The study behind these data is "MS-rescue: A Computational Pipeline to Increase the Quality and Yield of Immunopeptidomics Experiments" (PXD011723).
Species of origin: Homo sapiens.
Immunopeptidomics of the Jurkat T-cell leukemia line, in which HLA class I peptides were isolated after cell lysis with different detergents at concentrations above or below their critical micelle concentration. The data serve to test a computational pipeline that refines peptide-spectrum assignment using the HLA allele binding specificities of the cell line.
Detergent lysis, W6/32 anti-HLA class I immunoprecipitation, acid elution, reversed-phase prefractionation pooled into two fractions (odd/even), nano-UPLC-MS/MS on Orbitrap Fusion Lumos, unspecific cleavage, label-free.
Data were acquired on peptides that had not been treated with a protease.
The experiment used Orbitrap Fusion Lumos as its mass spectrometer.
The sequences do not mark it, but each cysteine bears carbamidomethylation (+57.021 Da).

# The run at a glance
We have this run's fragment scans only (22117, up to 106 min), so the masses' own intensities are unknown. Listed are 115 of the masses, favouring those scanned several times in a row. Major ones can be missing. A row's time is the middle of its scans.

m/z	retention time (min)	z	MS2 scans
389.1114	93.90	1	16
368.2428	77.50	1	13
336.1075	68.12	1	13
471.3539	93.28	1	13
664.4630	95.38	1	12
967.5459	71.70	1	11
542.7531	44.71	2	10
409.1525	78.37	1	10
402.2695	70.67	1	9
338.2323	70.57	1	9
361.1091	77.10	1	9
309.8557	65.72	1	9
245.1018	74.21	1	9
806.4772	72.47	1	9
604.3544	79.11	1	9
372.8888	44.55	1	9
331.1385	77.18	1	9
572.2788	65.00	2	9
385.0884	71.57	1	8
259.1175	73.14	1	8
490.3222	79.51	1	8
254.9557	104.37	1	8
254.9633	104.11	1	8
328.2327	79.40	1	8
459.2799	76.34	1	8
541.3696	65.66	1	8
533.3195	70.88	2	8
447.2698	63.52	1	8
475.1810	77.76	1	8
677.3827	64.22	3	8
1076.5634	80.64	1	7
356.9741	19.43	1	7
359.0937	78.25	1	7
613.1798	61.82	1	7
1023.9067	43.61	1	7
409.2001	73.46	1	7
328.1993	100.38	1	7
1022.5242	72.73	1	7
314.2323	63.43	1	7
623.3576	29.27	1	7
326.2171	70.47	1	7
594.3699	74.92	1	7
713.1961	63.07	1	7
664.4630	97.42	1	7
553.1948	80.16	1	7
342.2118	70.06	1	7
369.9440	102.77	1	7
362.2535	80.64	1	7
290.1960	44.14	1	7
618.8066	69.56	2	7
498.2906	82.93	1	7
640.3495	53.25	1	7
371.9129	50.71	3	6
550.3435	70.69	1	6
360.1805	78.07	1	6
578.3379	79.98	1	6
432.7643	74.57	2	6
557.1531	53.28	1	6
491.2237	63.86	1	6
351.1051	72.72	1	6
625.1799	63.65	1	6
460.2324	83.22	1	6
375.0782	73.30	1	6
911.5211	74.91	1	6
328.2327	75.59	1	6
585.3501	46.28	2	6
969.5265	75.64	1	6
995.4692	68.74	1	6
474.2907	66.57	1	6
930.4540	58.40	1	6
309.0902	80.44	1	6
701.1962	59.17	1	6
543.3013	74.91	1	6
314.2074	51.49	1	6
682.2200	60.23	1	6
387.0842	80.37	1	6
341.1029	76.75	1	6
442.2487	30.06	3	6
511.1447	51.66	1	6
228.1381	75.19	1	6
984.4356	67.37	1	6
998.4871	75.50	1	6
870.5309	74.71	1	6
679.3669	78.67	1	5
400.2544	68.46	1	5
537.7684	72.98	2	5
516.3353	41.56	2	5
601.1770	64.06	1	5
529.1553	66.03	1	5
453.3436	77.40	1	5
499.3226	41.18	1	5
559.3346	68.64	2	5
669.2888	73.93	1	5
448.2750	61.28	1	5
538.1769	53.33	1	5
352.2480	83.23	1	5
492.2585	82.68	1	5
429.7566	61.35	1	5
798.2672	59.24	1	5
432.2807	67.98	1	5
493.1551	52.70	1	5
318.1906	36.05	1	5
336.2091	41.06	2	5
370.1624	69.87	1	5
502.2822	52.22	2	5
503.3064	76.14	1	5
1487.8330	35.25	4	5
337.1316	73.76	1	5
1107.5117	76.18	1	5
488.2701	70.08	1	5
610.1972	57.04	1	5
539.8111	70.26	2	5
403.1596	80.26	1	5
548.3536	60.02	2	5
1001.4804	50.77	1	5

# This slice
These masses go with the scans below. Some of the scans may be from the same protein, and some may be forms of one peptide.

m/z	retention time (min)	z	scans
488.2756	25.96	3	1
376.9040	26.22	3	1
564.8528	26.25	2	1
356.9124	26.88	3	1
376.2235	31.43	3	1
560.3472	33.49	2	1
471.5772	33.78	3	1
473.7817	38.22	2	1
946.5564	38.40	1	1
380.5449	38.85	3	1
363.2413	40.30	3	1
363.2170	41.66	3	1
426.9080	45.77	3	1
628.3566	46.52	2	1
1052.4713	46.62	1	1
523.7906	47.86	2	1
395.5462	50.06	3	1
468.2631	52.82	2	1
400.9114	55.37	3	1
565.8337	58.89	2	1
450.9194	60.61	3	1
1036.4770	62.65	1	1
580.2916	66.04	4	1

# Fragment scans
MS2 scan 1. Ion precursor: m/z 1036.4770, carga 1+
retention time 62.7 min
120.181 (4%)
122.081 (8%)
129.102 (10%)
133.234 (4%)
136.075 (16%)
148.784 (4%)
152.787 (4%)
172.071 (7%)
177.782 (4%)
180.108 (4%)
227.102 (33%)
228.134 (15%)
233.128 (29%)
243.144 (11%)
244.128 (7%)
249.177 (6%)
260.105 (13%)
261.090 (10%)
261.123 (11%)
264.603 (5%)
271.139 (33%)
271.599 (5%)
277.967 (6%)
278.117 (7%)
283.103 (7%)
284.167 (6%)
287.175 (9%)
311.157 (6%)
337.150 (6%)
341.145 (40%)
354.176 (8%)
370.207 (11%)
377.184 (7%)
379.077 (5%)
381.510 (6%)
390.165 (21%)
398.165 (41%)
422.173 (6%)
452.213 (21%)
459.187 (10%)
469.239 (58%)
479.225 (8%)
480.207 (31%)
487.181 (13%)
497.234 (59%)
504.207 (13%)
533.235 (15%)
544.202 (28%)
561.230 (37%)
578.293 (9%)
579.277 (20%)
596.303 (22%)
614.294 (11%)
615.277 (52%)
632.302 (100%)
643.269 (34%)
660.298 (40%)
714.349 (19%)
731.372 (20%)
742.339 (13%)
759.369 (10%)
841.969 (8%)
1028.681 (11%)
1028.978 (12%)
Peak annotations:
mz,ion
278.117,y2
377.184,y3
261.123,b2
390.165,b3
504.207,b4
561.230,b5
660.298,b6
759.369,b7
260.105,y2-H2O
487.181,b4-NH3
544.202,b5-NH3
643.269,b6-NH3
742.339,b7-NH3
233.128,a2
533.235,a5
632.302,a6
731.372,a7
271.139,NGV internal
341.145,PEN internal
370.207,NGVV internal
398.165,PENG internal
497.234,PENGV internal
596.303,PENGVV internal
136.075,Y immonium
Proposed sequence: YPENGVVQM
Probability: 0.99
Source protein: E3 ubiquitin-protein ligase UHRF1 (UHRF1, Q96T88)

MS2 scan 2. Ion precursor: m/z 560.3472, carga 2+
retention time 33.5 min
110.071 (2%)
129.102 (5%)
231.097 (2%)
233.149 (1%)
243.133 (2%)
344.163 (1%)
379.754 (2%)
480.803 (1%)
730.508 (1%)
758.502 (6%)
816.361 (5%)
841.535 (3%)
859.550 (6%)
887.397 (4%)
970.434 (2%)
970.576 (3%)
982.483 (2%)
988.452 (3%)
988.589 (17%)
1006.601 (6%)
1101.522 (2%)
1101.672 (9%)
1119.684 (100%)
Peak annotations:
mz,ion
758.502,b6
379.754,b6++
859.550,b7
988.589,b8
243.133,y2-H2O
841.535,b7-H2O
970.576,b8-H2O
730.508,a6
1119.684,precursor
Proposed sequence: VRKKFVTEL
Probability: 0.90
Source protein: Protein furry homolog-like (FRYL, O94915)
Probably co-isolated: HPISDHEATL (2+, m/z 560.28): y2 233.149, b7 816.361, b8 887.397, y9 982.483, b9 988.452

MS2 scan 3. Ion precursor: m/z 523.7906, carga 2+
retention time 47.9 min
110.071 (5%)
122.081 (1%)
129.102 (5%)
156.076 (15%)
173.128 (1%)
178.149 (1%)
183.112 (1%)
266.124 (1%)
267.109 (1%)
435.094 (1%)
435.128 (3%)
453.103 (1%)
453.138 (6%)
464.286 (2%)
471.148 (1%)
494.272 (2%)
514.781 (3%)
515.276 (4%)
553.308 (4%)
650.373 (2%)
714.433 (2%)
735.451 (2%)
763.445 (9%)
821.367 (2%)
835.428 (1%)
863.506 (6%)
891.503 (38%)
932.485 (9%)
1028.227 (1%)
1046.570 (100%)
Peak annotations:
mz,ion
156.076,y1
494.272,y4
553.308,b5
763.445,b7
891.503,b8
266.124,y2-H2O
267.109,y2-NH3
183.112,a2
735.451,a7
863.506,a8
514.781,precursor-H2O++
515.276,precursor-NH3++
1046.570,precursor
110.071,H immonium
Proposed sequence: [Gln->pyro-Glu]-QVSVRPLQH
Probability: 0.99
Source protein: Dolichyl-diphosphooligosaccharide--protein glycosyltransferase 48 kDa subunit (DDOST, P39656)

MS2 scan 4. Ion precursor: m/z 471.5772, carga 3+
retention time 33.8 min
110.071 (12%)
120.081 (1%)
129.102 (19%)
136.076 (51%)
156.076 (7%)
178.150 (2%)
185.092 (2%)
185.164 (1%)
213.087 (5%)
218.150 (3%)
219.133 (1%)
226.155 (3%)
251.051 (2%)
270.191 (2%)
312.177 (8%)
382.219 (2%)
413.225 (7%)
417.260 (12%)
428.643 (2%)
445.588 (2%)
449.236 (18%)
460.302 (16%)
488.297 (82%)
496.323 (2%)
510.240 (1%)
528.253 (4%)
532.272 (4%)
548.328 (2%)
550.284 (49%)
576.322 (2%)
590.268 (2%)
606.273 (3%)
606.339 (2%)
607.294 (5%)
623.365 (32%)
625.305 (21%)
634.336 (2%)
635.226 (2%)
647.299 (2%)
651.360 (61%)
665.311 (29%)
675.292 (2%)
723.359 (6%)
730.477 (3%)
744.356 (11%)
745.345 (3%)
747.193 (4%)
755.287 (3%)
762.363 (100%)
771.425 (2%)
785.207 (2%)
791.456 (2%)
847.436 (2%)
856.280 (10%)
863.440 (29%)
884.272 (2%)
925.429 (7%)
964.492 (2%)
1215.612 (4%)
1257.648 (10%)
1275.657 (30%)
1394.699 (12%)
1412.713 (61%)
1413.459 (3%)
Peak annotations:
mz,ion
156.076,y1
312.177,y2
449.236,y3
550.284,y4
665.311,y5
762.363,y6
925.429,y7
270.191,b2
417.260,b3
488.297,b4
651.360,b5
863.440,b7
964.492,b8
1257.648,b10
532.272,y4-H2O
647.299,y5-H2O
744.356,y6-H2O
634.336,b5-NH3
460.302,a4
623.365,a5
1412.713,precursor
185.092,PD-CO internal
213.087,PD internal
510.240,DTHR internal
607.294,PDTHR internal
110.071,H immonium
120.081,F immonium
136.076,Y immonium
Proposed sequence: RLFAYPDTHRH
Probability: 0.99
Source protein: Catalase (CAT, P04040)

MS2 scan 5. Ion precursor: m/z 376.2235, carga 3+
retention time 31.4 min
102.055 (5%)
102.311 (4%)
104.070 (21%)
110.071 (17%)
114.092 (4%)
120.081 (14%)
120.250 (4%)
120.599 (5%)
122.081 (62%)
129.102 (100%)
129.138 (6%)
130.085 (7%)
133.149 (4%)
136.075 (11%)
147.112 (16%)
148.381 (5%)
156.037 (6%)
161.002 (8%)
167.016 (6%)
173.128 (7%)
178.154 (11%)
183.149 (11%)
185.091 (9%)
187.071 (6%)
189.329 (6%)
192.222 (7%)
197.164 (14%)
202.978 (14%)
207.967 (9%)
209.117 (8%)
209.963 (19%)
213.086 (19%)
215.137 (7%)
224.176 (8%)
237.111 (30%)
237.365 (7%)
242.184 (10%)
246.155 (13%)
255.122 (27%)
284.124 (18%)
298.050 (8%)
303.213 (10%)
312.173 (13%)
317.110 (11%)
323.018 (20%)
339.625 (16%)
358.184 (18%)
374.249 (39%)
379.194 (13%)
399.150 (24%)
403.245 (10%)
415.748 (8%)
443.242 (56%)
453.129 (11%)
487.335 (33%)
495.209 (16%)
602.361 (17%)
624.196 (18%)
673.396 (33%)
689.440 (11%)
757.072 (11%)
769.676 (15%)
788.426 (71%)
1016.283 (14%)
Peak annotations:
mz,ion
147.112,y1
303.213,y2
374.249,y3
487.335,y4
602.361,y5
673.396,y6
788.426,y7
443.242,y8++
242.184,b2
129.102,y1-H2O
130.085,y1-NH3
224.176,b2-H2O
284.124,PDA internal
399.150,PDAD internal
Proposed sequence: KLPDADLARK
Probability: 0.99
Source protein: Nuclear receptor coactivator 7 (NCOA7, Q8NI08)

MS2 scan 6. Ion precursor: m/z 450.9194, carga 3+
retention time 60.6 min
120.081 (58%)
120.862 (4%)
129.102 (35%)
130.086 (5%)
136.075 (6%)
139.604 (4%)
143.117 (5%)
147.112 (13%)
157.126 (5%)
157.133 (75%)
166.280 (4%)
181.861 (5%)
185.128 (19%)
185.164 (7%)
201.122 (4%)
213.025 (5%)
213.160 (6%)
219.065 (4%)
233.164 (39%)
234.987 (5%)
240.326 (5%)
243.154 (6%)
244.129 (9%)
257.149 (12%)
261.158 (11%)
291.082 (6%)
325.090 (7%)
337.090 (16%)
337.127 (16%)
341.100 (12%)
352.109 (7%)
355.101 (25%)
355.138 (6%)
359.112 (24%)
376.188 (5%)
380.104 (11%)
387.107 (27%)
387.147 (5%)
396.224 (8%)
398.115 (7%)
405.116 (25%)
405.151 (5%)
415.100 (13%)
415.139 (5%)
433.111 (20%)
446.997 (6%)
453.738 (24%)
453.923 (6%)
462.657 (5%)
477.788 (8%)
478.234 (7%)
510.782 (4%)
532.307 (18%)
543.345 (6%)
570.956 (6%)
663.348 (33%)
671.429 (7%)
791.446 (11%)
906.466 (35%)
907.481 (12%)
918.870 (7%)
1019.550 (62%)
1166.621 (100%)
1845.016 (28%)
Peak annotations:
mz,ion
147.112,y1
532.307,y5
663.348,y6
791.446,y7
396.224,y7++
906.466,y8
453.738,y8++
1019.550,y9
1166.621,y10
185.128,b2
129.102,y1-H2O
130.086,y1-NH3
157.133,a2
201.122,SL internal
233.164,LF-CO internal
244.129,DK internal
261.158,LF internal
376.188,FLD internal
120.081,F immonium
Proposed sequence: ALFLDKMGSLQK
Probability: 0.99
Source protein: Erythroid differentiation-related factor 1 (EDRF1, Q3B7T1)

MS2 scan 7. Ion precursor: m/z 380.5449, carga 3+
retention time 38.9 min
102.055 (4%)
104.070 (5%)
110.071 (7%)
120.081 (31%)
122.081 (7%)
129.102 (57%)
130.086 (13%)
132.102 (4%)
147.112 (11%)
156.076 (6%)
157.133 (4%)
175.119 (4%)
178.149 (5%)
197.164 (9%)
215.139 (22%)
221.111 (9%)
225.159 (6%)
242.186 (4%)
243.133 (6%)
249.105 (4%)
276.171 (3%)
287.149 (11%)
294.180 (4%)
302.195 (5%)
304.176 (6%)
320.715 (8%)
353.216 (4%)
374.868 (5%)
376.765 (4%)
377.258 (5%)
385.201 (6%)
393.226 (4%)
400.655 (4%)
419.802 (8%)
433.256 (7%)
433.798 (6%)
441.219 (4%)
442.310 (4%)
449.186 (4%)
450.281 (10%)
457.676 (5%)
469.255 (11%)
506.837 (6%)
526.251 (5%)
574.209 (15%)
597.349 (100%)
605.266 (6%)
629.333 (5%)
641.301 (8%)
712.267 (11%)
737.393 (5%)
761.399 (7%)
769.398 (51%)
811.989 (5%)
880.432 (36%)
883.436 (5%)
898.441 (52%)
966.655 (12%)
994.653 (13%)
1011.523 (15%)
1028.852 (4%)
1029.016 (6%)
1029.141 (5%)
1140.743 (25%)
Peak annotations:
mz,ion
147.112,y1
294.180,y2
450.281,y3
597.349,y4
769.398,y6
385.201,y6++
898.441,y7
1011.523,y8
242.186,b2
129.102,y1-H2O
130.086,y1-NH3
276.171,y2-H2O
433.256,y3-NH3
880.432,y7-H2O
225.159,b2-NH3
353.216,b3-H2O
526.251,b5-NH3
374.868,precursor-NH3+++
215.139,LE-CO internal
243.133,LE internal
304.176,FR internal
102.055,E immonium
120.081,F immonium
Proposed sequence: KLEGDFRFK
Probability: 0.99
Source protein: Lysosomal cobalamin transporter ABCD4 (ABCD4, O14678)

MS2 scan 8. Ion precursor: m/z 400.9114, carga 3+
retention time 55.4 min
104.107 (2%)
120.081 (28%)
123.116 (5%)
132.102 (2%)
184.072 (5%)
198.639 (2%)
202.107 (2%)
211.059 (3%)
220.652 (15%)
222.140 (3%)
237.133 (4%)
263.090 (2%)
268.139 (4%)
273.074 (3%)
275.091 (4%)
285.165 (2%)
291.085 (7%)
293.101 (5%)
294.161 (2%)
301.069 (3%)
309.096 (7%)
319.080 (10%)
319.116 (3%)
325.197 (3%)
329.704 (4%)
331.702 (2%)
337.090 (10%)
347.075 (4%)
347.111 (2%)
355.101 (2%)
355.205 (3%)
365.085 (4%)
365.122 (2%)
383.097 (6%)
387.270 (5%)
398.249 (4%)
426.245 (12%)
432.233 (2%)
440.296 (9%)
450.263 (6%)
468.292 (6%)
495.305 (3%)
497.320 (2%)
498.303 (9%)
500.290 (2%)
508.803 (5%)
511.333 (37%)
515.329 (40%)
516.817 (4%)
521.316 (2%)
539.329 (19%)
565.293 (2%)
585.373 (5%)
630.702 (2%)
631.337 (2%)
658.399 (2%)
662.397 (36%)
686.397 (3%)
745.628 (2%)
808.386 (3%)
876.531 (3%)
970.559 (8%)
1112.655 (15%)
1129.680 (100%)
Peak annotations:
mz,ion
132.102,y1
387.270,y3
515.329,y4
662.397,y5
331.702,y5++
876.531,y7
516.817,y8++
1129.680,y9
325.197,b3
426.245,b4
539.329,b5
686.397,b6
970.559,b8
497.320,y4-H2O
498.303,y4-NH3
1112.655,y9-NH3
521.316,b5-H2O
398.249,a4
511.333,a5
658.399,a6
285.165,QR internal
355.205,PRT internal
432.233,FQR internal
468.292,PRTI internal
120.081,F immonium
Proposed sequence: APRTIFQRVL
Probability: 0.99
Source protein: Ataxin-10 (ATXN10, Q9UBB4)

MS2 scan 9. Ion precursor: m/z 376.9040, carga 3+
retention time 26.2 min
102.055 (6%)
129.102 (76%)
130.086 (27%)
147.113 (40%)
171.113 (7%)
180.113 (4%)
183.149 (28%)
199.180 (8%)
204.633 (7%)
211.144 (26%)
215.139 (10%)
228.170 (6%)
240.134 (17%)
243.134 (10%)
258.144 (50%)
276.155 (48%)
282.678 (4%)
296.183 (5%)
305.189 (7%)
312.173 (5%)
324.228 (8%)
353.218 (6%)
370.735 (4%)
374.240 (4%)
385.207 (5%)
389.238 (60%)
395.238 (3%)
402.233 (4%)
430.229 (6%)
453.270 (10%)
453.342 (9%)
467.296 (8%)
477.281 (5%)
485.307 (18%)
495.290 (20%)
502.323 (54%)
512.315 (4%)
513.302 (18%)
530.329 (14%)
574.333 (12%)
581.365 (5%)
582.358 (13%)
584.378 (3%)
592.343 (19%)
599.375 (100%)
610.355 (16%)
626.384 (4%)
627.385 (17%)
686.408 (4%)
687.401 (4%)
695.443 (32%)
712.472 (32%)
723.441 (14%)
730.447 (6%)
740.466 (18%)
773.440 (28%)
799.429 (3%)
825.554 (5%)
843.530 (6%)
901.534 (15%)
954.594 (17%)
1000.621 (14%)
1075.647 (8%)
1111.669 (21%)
Peak annotations:
mz,ion
147.113,y1
276.155,y2
389.238,y3
502.323,y4
599.375,y5
686.408,y6
773.440,y7
901.534,y8
228.170,b2
530.329,b5
627.385,b6
740.466,b7
370.735,b7++
129.102,y1-H2O
130.086,y1-NH3
258.144,y2-H2O
581.365,y5-H2O
211.144,b2-NH3
512.315,b5-H2O
513.302,b5-NH3
610.355,b6-NH3
305.189,b6-H2O++
723.441,b7-NH3
712.472,a7
215.139,IE-CO internal
243.134,IE internal
324.228,PLI internal
385.207,SSPL internal
402.233,VKSS internal
453.270,PLIE internal
102.055,E immonium
Proposed sequence: KVKSSPLIEK
Probability: 0.99
Source protein: CapZ-interacting protein (RCSD1, Q6JBY9)

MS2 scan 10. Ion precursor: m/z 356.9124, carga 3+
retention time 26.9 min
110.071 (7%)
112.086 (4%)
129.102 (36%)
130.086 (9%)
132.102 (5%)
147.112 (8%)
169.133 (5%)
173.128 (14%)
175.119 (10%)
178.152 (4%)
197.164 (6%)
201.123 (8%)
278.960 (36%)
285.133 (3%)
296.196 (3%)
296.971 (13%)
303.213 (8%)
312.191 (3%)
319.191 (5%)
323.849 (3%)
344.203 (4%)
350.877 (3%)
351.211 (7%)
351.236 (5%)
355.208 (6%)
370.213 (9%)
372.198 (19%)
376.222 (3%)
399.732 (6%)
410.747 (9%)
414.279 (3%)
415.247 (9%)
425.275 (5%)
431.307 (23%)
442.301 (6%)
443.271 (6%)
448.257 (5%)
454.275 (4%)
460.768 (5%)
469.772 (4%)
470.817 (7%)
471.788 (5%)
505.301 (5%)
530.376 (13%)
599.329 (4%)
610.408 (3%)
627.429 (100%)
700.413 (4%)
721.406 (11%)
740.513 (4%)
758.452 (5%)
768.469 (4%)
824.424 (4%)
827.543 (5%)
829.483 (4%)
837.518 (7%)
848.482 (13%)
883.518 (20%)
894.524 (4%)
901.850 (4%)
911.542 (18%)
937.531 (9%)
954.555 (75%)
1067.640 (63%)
Peak annotations:
mz,ion
175.119,y1
303.213,y2
431.307,y3
530.376,y4
627.429,y5
740.513,y6
827.543,y7
414.279,y7++
470.817,y8++
442.301,b4
610.408,y5-NH3
312.191,b3-NH3
425.275,b4-NH3
351.236,precursor-NH3+++
112.086,R-NH3 immonium
Proposed sequence: KLSIPVKKR
Probability: 0.99
Source protein: Steroid receptor RNA activator 1 (SRA1, Q9HD15)

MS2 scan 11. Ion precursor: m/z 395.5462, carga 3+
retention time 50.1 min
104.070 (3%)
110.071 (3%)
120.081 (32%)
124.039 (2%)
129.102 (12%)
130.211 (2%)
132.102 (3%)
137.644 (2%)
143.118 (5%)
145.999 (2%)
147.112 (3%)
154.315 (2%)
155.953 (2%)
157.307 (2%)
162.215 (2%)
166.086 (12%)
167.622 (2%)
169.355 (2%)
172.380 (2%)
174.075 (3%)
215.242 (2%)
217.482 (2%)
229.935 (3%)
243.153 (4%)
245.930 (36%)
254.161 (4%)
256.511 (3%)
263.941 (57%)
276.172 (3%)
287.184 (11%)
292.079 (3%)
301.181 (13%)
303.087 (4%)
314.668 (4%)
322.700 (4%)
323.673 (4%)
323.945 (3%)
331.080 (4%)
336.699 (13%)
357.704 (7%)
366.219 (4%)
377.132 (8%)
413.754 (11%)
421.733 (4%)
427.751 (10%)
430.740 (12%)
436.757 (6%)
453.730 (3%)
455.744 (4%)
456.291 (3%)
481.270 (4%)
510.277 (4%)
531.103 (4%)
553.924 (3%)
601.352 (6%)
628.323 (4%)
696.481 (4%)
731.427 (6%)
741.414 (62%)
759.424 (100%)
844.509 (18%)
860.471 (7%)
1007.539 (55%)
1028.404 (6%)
Peak annotations:
mz,ion
166.086,y1
601.352,b5
301.181,b5++
336.699,b6++
759.424,b7
436.757,b8++
510.277,b9++
1007.539,y9-CH4SO
741.414,b7-H2O
427.751,b8-H2O++
731.427,a7
254.161,PR internal
110.071,H immonium
120.081,F immonium
Proposed sequence: LPRPHASIM[Oxidation]F
Probability: 0.99
Source protein: ATP-dependent RNA helicase A (DHX9, Q08211)

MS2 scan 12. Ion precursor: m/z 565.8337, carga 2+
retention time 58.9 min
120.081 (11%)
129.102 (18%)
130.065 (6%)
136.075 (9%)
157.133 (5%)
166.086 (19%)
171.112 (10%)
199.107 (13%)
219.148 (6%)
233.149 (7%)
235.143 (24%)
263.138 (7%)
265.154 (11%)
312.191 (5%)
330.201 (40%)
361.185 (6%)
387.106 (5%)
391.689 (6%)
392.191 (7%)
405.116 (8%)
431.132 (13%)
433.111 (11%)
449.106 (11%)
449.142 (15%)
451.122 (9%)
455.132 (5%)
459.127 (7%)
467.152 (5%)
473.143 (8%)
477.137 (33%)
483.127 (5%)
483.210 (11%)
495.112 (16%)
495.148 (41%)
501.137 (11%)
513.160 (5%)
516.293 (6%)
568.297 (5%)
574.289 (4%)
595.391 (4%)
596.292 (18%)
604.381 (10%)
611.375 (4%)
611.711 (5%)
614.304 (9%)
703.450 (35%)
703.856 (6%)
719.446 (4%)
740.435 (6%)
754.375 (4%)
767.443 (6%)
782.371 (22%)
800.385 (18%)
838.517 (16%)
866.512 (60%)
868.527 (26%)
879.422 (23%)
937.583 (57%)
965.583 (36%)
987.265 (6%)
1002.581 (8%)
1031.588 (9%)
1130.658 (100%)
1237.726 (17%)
Peak annotations:
mz,ion
166.086,y1
265.154,y2
740.435,y6
868.527,y7
1031.588,y8
516.293,y8++
263.138,b2
719.446,b6
866.512,b7
965.583,b8
235.143,a2
838.517,a7
937.583,a8
1130.658,precursor
120.081,F immonium
136.075,Y immonium
Proposed sequence: VYKKSIFVF
Probability: 0.99
Source protein: NADH dehydrogenase [ubiquinone] 1 beta subcomplex subunit 6 (NDUFB6, O95139)

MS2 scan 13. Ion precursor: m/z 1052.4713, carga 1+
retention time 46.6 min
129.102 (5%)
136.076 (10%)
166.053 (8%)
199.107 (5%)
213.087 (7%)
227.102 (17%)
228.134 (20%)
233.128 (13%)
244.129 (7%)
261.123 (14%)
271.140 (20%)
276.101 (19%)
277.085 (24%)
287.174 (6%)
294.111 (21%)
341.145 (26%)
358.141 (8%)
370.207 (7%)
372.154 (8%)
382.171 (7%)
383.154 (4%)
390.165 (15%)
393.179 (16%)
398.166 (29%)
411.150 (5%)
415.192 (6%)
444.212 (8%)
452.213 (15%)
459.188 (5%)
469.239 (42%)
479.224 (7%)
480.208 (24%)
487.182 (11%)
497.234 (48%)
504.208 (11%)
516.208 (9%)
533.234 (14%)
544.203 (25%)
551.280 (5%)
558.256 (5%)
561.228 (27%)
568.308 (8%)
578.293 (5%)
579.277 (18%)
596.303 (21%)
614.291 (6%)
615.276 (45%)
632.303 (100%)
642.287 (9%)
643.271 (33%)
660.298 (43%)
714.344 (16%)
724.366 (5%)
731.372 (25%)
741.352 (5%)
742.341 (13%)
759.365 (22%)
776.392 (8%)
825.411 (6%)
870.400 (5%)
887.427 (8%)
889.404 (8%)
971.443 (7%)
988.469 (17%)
Compared with scan 1, this peptide measures about 15.99 Da heavier. Shared peaks include that scan's b2, b3, b4, b5, b6 and b7. Moved by the same mass: scan 1's y2 to 294.111, y3 to 393.179.
Peak annotations:
mz,ion
166.053,y1
294.111,y2
393.179,y3
889.404,y8
261.123,b2
390.165,b3
504.208,b4
561.228,b5
660.298,b6
759.365,b7
887.427,b8
276.101,y2-H2O
825.411,y8-CH4SO
487.182,b4-NH3
544.203,b5-NH3
642.287,b6-H2O
643.271,b6-NH3
741.352,b7-H2O
742.341,b7-NH3
870.400,b8-NH3
233.128,a2
533.234,a5
632.303,a6
731.372,a7
988.469,precursor-CH4SO
271.140,NGV internal
341.145,PEN internal
370.207,NGVV internal
398.166,PENG internal
497.234,PENGV internal
596.303,PENGVV internal
136.076,Y immonium
Proposed sequence: YPENGVVQM[Oxidation]
Probability: 0.99
Source protein: E3 ubiquitin-protein ligase UHRF1 (UHRF1, Q96T88)

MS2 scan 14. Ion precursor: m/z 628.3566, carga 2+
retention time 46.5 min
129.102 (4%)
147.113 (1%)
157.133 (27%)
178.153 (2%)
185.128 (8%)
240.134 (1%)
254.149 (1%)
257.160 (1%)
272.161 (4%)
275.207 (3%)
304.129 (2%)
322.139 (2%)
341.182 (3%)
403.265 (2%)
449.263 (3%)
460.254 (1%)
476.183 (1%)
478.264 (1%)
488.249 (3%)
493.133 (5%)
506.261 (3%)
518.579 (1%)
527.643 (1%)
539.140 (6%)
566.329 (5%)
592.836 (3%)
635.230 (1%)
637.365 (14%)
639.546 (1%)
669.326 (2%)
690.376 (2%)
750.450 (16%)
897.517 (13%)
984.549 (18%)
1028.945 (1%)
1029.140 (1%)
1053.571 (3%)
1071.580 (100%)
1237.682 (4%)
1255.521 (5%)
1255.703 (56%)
Peak annotations:
mz,ion
147.113,y1
275.207,y2
403.265,y3
566.329,y4
637.365,y5
750.450,y6
897.517,y7
449.263,y7++
984.549,y8
1071.580,y9
592.836,y10++
185.128,b2
272.161,b3
506.261,b5
690.376,b7
129.102,y1-H2O
1053.571,y9-H2O
254.149,b3-H2O
341.182,b4-H2O
488.249,b5-H2O
157.133,a2
478.264,a5
1255.703,precursor
257.160,QK internal
304.129,SSF-H2O internal
322.139,SSF internal
Proposed sequence: AISSFIAYQKK
Probability: 0.99
Source protein: CD99 antigen (CD99, P14209)

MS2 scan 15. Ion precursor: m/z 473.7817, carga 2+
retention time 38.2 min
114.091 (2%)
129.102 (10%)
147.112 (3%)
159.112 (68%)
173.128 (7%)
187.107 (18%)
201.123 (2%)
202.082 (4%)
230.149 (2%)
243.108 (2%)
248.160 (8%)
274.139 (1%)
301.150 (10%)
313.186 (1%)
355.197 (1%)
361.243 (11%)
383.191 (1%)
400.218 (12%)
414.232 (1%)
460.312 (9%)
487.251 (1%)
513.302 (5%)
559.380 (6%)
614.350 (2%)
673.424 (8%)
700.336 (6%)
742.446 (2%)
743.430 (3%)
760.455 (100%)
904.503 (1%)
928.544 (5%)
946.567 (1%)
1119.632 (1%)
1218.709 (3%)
Peak annotations:
mz,ion
147.112,y1
248.160,y2
361.243,y3
460.312,y4
559.380,y5
673.424,y6
760.455,y7
187.107,b2
274.139,b3
487.251,b5
129.102,y1-H2O
230.149,y2-H2O
742.446,y7-H2O
743.430,y7-NH3
159.112,a2
202.082,SN internal
301.150,VSN internal
313.186,NVV internal
400.218,VSNV internal
Proposed sequence: SVSNVVITK
Probability: 0.99
Source protein: Epidermal growth factor receptor substrate 15 (EPS15, P42566)

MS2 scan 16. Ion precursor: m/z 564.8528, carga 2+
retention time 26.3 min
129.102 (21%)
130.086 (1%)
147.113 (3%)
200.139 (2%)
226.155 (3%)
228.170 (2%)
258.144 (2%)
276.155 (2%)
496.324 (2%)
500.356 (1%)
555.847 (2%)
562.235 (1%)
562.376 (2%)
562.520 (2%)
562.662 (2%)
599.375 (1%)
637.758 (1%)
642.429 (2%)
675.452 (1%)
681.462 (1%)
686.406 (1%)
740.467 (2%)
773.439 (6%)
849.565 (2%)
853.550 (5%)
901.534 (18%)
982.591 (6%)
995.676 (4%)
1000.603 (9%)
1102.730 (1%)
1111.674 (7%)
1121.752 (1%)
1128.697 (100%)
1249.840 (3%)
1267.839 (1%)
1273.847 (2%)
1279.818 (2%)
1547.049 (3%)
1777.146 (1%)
The same neutral mass as scan 9, at another charge and at about the same time. Recurring here: scan 9's b2, b7, y1, y2, y5, y6, y7 and y8.
Peak annotations:
mz,ion
147.113,y1
276.155,y2
599.375,y5
686.406,y6
773.439,y7
901.534,y8
1000.603,y9
228.170,b2
740.467,b7
853.550,b8
982.591,b9
129.102,y1-H2O
130.086,y1-NH3
258.144,y2-H2O
555.847,precursor-H2O++
1128.697,precursor
Proposed sequence: KVKSSPLIEK
Probability: 0.99
Source protein: CapZ-interacting protein (RCSD1, Q6JBY9)

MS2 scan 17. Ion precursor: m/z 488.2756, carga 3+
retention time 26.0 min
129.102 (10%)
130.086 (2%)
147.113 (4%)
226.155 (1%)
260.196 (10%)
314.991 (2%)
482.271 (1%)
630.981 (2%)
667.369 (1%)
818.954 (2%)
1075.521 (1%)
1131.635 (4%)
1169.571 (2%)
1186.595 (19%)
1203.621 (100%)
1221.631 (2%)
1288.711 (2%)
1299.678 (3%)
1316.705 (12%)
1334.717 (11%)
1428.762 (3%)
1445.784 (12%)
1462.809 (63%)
Peak annotations:
mz,ion
147.113,y1
260.196,y2
1221.631,y9
1334.717,y10
1203.621,b9
1316.705,b10
129.102,y1-H2O
130.086,y1-NH3
1186.595,b9-NH3
1299.678,b10-NH3
1288.711,a10
482.271,precursor-H2O+++
1462.809,precursor
Proposed sequence: KIREQNRYDLK
Probability: 0.90
Source protein: Gamma-adducin (ADD3, Q9UEY8)

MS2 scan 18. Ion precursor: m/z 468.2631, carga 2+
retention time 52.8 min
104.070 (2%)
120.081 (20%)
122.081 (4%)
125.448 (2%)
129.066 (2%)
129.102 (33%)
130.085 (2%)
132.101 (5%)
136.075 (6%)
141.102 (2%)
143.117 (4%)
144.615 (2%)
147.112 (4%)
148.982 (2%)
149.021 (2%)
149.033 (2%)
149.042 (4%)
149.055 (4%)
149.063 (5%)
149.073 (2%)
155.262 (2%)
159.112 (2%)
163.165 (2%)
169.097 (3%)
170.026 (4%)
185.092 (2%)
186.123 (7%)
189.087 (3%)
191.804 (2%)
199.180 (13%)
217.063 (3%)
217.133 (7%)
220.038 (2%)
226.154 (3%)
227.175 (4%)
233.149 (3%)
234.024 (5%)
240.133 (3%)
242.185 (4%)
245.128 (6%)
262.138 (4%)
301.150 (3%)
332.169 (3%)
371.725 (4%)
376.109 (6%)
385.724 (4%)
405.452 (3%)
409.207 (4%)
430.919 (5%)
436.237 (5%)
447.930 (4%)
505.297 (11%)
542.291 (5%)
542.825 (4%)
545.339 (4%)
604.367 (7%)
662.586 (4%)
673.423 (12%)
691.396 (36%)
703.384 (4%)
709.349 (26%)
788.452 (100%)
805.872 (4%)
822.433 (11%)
Peak annotations:
mz,ion
132.101,y1
233.149,y2
505.297,y5
604.367,y6
691.396,y7
788.452,y8
245.128,b2
385.724,y8-H2O++
217.133,a2
185.092,PS internal
186.123,GK internal
189.087,ST internal
120.081,F immonium
Proposed sequence: FPSVGKSTL
Probability: 0.99
Source protein: Developmentally-regulated GTP-binding protein 1 (DRG1, Q9Y295)

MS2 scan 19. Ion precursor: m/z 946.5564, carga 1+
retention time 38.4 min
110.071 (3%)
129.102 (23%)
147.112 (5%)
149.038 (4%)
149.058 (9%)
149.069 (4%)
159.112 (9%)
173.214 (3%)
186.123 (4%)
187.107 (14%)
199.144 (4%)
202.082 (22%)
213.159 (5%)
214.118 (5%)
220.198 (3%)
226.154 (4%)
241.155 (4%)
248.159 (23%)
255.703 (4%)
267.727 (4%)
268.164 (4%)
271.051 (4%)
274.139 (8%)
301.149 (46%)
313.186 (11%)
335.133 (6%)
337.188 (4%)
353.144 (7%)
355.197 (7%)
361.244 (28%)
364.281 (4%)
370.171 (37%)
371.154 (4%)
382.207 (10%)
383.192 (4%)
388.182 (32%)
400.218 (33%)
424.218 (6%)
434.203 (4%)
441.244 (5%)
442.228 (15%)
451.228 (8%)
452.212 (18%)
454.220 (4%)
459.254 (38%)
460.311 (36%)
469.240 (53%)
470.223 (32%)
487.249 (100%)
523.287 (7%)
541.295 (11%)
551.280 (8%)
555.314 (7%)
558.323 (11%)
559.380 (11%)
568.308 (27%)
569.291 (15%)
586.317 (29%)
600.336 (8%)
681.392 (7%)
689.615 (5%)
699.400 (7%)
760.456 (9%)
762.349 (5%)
The same neutral mass as scan 15, in a different charge state and at about the same time. Shared peaks include scan 15's b3, b5, y1, y2, y3, y4, y5 and y7.
Peak annotations:
mz,ion
147.112,y1
248.159,y2
361.244,y3
460.311,y4
559.380,y5
760.456,y7
187.107,b2
274.139,b3
388.182,b4
487.249,b5
586.317,b6
699.400,b7
129.102,y1-H2O
370.171,b4-H2O
371.154,b4-NH3
469.240,b5-H2O
470.223,b5-NH3
568.308,b6-H2O
569.291,b6-NH3
681.392,b7-H2O
159.112,a2
459.254,a5
558.323,a6
186.123,NV-CO internal
199.144,VV internal
202.082,SN internal
213.159,VI internal
214.118,NV internal
301.149,VSN internal
313.186,NVV internal
400.218,VSNV internal
Proposed sequence: SVSNVVITK
Probability: 0.99
Source protein: Epidermal growth factor receptor substrate 15 (EPS15, P42566)

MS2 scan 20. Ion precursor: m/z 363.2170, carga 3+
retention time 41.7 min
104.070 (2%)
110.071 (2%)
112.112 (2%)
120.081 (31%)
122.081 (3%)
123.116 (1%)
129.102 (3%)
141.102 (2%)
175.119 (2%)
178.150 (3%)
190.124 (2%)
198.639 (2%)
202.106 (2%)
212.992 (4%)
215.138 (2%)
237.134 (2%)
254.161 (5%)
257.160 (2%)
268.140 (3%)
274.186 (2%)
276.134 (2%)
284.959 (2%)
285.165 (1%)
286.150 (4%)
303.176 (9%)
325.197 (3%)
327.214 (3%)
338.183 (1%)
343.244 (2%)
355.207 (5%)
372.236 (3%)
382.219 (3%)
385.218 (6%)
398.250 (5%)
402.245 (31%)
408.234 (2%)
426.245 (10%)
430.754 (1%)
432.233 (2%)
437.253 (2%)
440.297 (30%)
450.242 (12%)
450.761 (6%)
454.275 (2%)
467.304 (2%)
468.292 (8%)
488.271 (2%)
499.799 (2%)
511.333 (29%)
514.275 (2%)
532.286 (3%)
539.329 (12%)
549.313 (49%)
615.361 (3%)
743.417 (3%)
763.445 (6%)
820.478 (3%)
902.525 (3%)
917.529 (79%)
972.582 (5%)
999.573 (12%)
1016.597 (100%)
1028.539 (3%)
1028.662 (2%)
Compared with scan 8, the neutral mass is about 113.08 Da lighter. The peaks in common include that scan's b3, b4 and b5. Shifted by that mass: that scan's y3 to 274.186 (y2 here), y4 to 402.245 (y3 here), y5 to 549.313 (y4 here), y7 to 763.445 (y6 here), y9 to 1016.597 (y8 here).
Peak annotations:
mz,ion
274.186,y2
402.245,y3
549.313,y4
763.445,y6
1016.597,y8
325.197,b3
426.245,b4
539.329,b5
257.160,y2-NH3
385.218,y3-NH3
532.286,y4-NH3
902.525,y7-NH3
999.573,y8-NH3
499.799,y8-H2O++
408.234,b4-H2O
141.102,a2
398.250,a4
511.333,a5
215.138,TI internal
254.161,PR internal
276.134,FQ internal
285.165,QR internal
355.207,PRT internal
432.233,FQR internal
468.292,PRTI internal
615.361,PRTIF internal
743.417,PRTIFQ internal
120.081,F immonium
Proposed sequence: APRTIFQRV
Probability: 0.99
Source protein: Ataxin-10 (ATXN10, Q9UBB4)

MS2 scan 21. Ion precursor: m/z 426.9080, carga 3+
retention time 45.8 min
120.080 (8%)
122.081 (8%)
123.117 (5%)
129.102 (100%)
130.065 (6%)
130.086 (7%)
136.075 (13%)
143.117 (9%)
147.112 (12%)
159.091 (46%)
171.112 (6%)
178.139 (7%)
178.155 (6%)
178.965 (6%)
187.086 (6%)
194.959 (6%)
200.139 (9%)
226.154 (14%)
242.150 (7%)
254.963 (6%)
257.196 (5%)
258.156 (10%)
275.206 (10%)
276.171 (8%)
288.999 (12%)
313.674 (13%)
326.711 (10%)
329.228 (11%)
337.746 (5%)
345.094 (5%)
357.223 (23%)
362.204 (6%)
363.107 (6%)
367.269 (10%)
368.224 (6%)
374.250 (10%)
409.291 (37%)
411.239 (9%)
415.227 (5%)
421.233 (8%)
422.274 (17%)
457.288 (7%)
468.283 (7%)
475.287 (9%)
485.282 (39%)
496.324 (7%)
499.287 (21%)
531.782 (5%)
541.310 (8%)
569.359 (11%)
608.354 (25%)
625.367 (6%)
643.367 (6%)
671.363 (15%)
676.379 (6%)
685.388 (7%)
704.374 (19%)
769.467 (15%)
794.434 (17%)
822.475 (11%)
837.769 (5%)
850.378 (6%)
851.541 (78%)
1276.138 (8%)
Peak annotations:
mz,ion
147.112,y1
275.206,y2
422.274,y3
608.354,y4
794.434,y5
258.156,b2
357.223,b3
485.282,b4
671.363,b5
129.102,y1-H2O
130.086,y1-NH3
257.196,y2-H2O
329.228,a3
457.288,a4
643.367,a5
421.233,precursor-NH3+++
120.080,F immonium
159.091,W immonium
Proposed sequence: RTVQWWFKK
Probability: 0.99
Source protein: Histone-lysine N-methyltransferase SETMAR (SETMAR, Q53H47)

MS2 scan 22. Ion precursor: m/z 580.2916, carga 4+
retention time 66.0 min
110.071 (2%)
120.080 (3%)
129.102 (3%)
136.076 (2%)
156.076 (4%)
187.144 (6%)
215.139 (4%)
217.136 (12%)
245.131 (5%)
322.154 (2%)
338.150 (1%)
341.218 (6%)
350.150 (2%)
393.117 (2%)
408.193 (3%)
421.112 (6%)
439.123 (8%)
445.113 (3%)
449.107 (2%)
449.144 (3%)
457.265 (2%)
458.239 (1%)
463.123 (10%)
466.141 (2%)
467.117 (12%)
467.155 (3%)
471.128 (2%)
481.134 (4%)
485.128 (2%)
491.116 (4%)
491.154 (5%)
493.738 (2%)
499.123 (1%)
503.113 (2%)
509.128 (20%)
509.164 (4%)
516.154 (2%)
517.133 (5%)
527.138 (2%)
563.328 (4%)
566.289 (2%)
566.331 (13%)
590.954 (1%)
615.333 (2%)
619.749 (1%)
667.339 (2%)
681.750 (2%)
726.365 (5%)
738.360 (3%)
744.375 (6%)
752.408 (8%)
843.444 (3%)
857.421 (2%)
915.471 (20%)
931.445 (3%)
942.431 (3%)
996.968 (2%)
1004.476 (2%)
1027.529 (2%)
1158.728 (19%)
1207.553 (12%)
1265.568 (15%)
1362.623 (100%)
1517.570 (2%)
Peak annotations:
mz,ion
156.076,y1
1265.568,y10
1362.623,y11
738.360,y12++
931.445,y16++
215.139,b2
457.265,b4
615.333,b6
744.375,b7
843.444,b8
726.365,b7-H2O
187.144,a2
110.071,H immonium
120.080,F immonium
Proposed sequence: TILETGEVIPPMKEFPDQHH
Probability: 0.90
Source protein: NADH dehydrogenase [ubiquinone] 1 beta subcomplex subunit 6 (NDUFB6, O95139)

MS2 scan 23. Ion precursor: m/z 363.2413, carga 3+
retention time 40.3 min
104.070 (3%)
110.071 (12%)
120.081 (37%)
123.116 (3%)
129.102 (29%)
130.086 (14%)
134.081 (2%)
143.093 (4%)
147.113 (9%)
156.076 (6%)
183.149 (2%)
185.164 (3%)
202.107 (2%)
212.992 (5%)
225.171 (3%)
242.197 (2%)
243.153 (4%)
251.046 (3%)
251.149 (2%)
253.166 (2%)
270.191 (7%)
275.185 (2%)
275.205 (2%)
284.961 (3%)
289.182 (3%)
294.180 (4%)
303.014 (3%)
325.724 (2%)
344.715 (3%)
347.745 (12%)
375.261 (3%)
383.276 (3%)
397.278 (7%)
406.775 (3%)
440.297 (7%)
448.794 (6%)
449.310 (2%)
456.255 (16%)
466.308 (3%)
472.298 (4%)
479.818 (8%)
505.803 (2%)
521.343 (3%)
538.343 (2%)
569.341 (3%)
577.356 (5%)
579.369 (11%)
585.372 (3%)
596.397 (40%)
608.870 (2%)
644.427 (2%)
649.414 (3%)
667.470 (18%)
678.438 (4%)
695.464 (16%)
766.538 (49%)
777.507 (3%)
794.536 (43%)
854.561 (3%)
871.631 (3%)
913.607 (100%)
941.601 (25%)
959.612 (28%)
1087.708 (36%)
Peak annotations:
mz,ion
147.113,y1
294.180,y2
466.308,y8++
270.191,b2
383.276,b3
440.297,b4
596.397,b5
695.464,b6
794.536,b7
941.601,b8
129.102,y1-H2O
130.086,y1-NH3
253.166,b2-NH3
579.369,b5-NH3
678.438,b6-NH3
777.507,b7-NH3
242.197,a2
667.470,a6
766.538,a7
913.607,a8
1087.708,precursor
120.081,F immonium
Proposed sequence: RLLGRVVFK
Probability: 0.99
Source protein: Histone-lysine N-methyltransferase SMYD3 (SMYD3, Q9H7B4)

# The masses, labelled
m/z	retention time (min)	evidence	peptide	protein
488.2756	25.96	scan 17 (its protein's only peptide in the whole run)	KIREQNRYDLK	ADD3 (rests on one peptide)
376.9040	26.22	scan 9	KVKSSPLIEK	RCSD1
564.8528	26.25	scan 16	KVKSSPLIEK	RCSD1
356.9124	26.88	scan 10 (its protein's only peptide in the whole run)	KLSIPVKKR	SRA1 (rests on one peptide)
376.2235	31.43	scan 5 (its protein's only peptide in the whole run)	KLPDADLARK	NCOA7 (rests on one peptide)
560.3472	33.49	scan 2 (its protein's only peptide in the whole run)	VRKKFVTEL	FRYL (rests on one peptide)
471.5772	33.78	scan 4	RLFAYPDTHRH	CAT
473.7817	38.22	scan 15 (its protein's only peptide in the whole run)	SVSNVVITK	EPS15 (rests on one peptide)
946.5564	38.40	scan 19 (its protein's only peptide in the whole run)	SVSNVVITK	EPS15 (rests on one peptide)
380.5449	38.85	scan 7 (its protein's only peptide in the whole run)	KLEGDFRFK	ABCD4 (rests on one peptide)
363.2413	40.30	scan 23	RLLGRVVFK	SMYD3
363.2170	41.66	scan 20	APRTIFQRV	ATXN10
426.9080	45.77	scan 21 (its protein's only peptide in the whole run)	RTVQWWFKK	SETMAR (rests on one peptide)
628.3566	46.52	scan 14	AISSFIAYQKK	CD99
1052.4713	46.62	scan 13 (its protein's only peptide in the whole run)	YPENGVVQM[Oxidation]	UHRF1 (rests on one peptide)
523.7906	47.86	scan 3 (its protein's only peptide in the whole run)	[Gln->pyro-Glu]-QVSVRPLQH	DDOST (rests on one peptide)
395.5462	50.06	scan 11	LPRPHASIM[Oxidation]F	DHX9
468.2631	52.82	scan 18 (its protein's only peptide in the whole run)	FPSVGKSTL	DRG1 (rests on one peptide)
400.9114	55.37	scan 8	APRTIFQRVL	ATXN10
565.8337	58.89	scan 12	VYKKSIFVF	NDUFB6
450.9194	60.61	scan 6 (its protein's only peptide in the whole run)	ALFLDKMGSLQK	EDRF1 (rests on one peptide)
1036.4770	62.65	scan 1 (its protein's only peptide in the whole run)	YPENGVVQM	UHRF1 (rests on one peptide)
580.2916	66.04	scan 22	TILETGEVIPPMKEFPDQHH	NDUFB6

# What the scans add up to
- Scans 8 and 20: 2 peptides of Ataxin-10 (ATXN10, Q9UBB4). These scans cover residues 42-51 of its 475 residues.
- Scans 12 and 22: 2 peptides of NADH dehydrogenase [ubiquinone] 1 beta subcomplex subunit 6 (NDUFB6, O95139). These scans cover residues 64-72 and 109-128 of its 128 residues.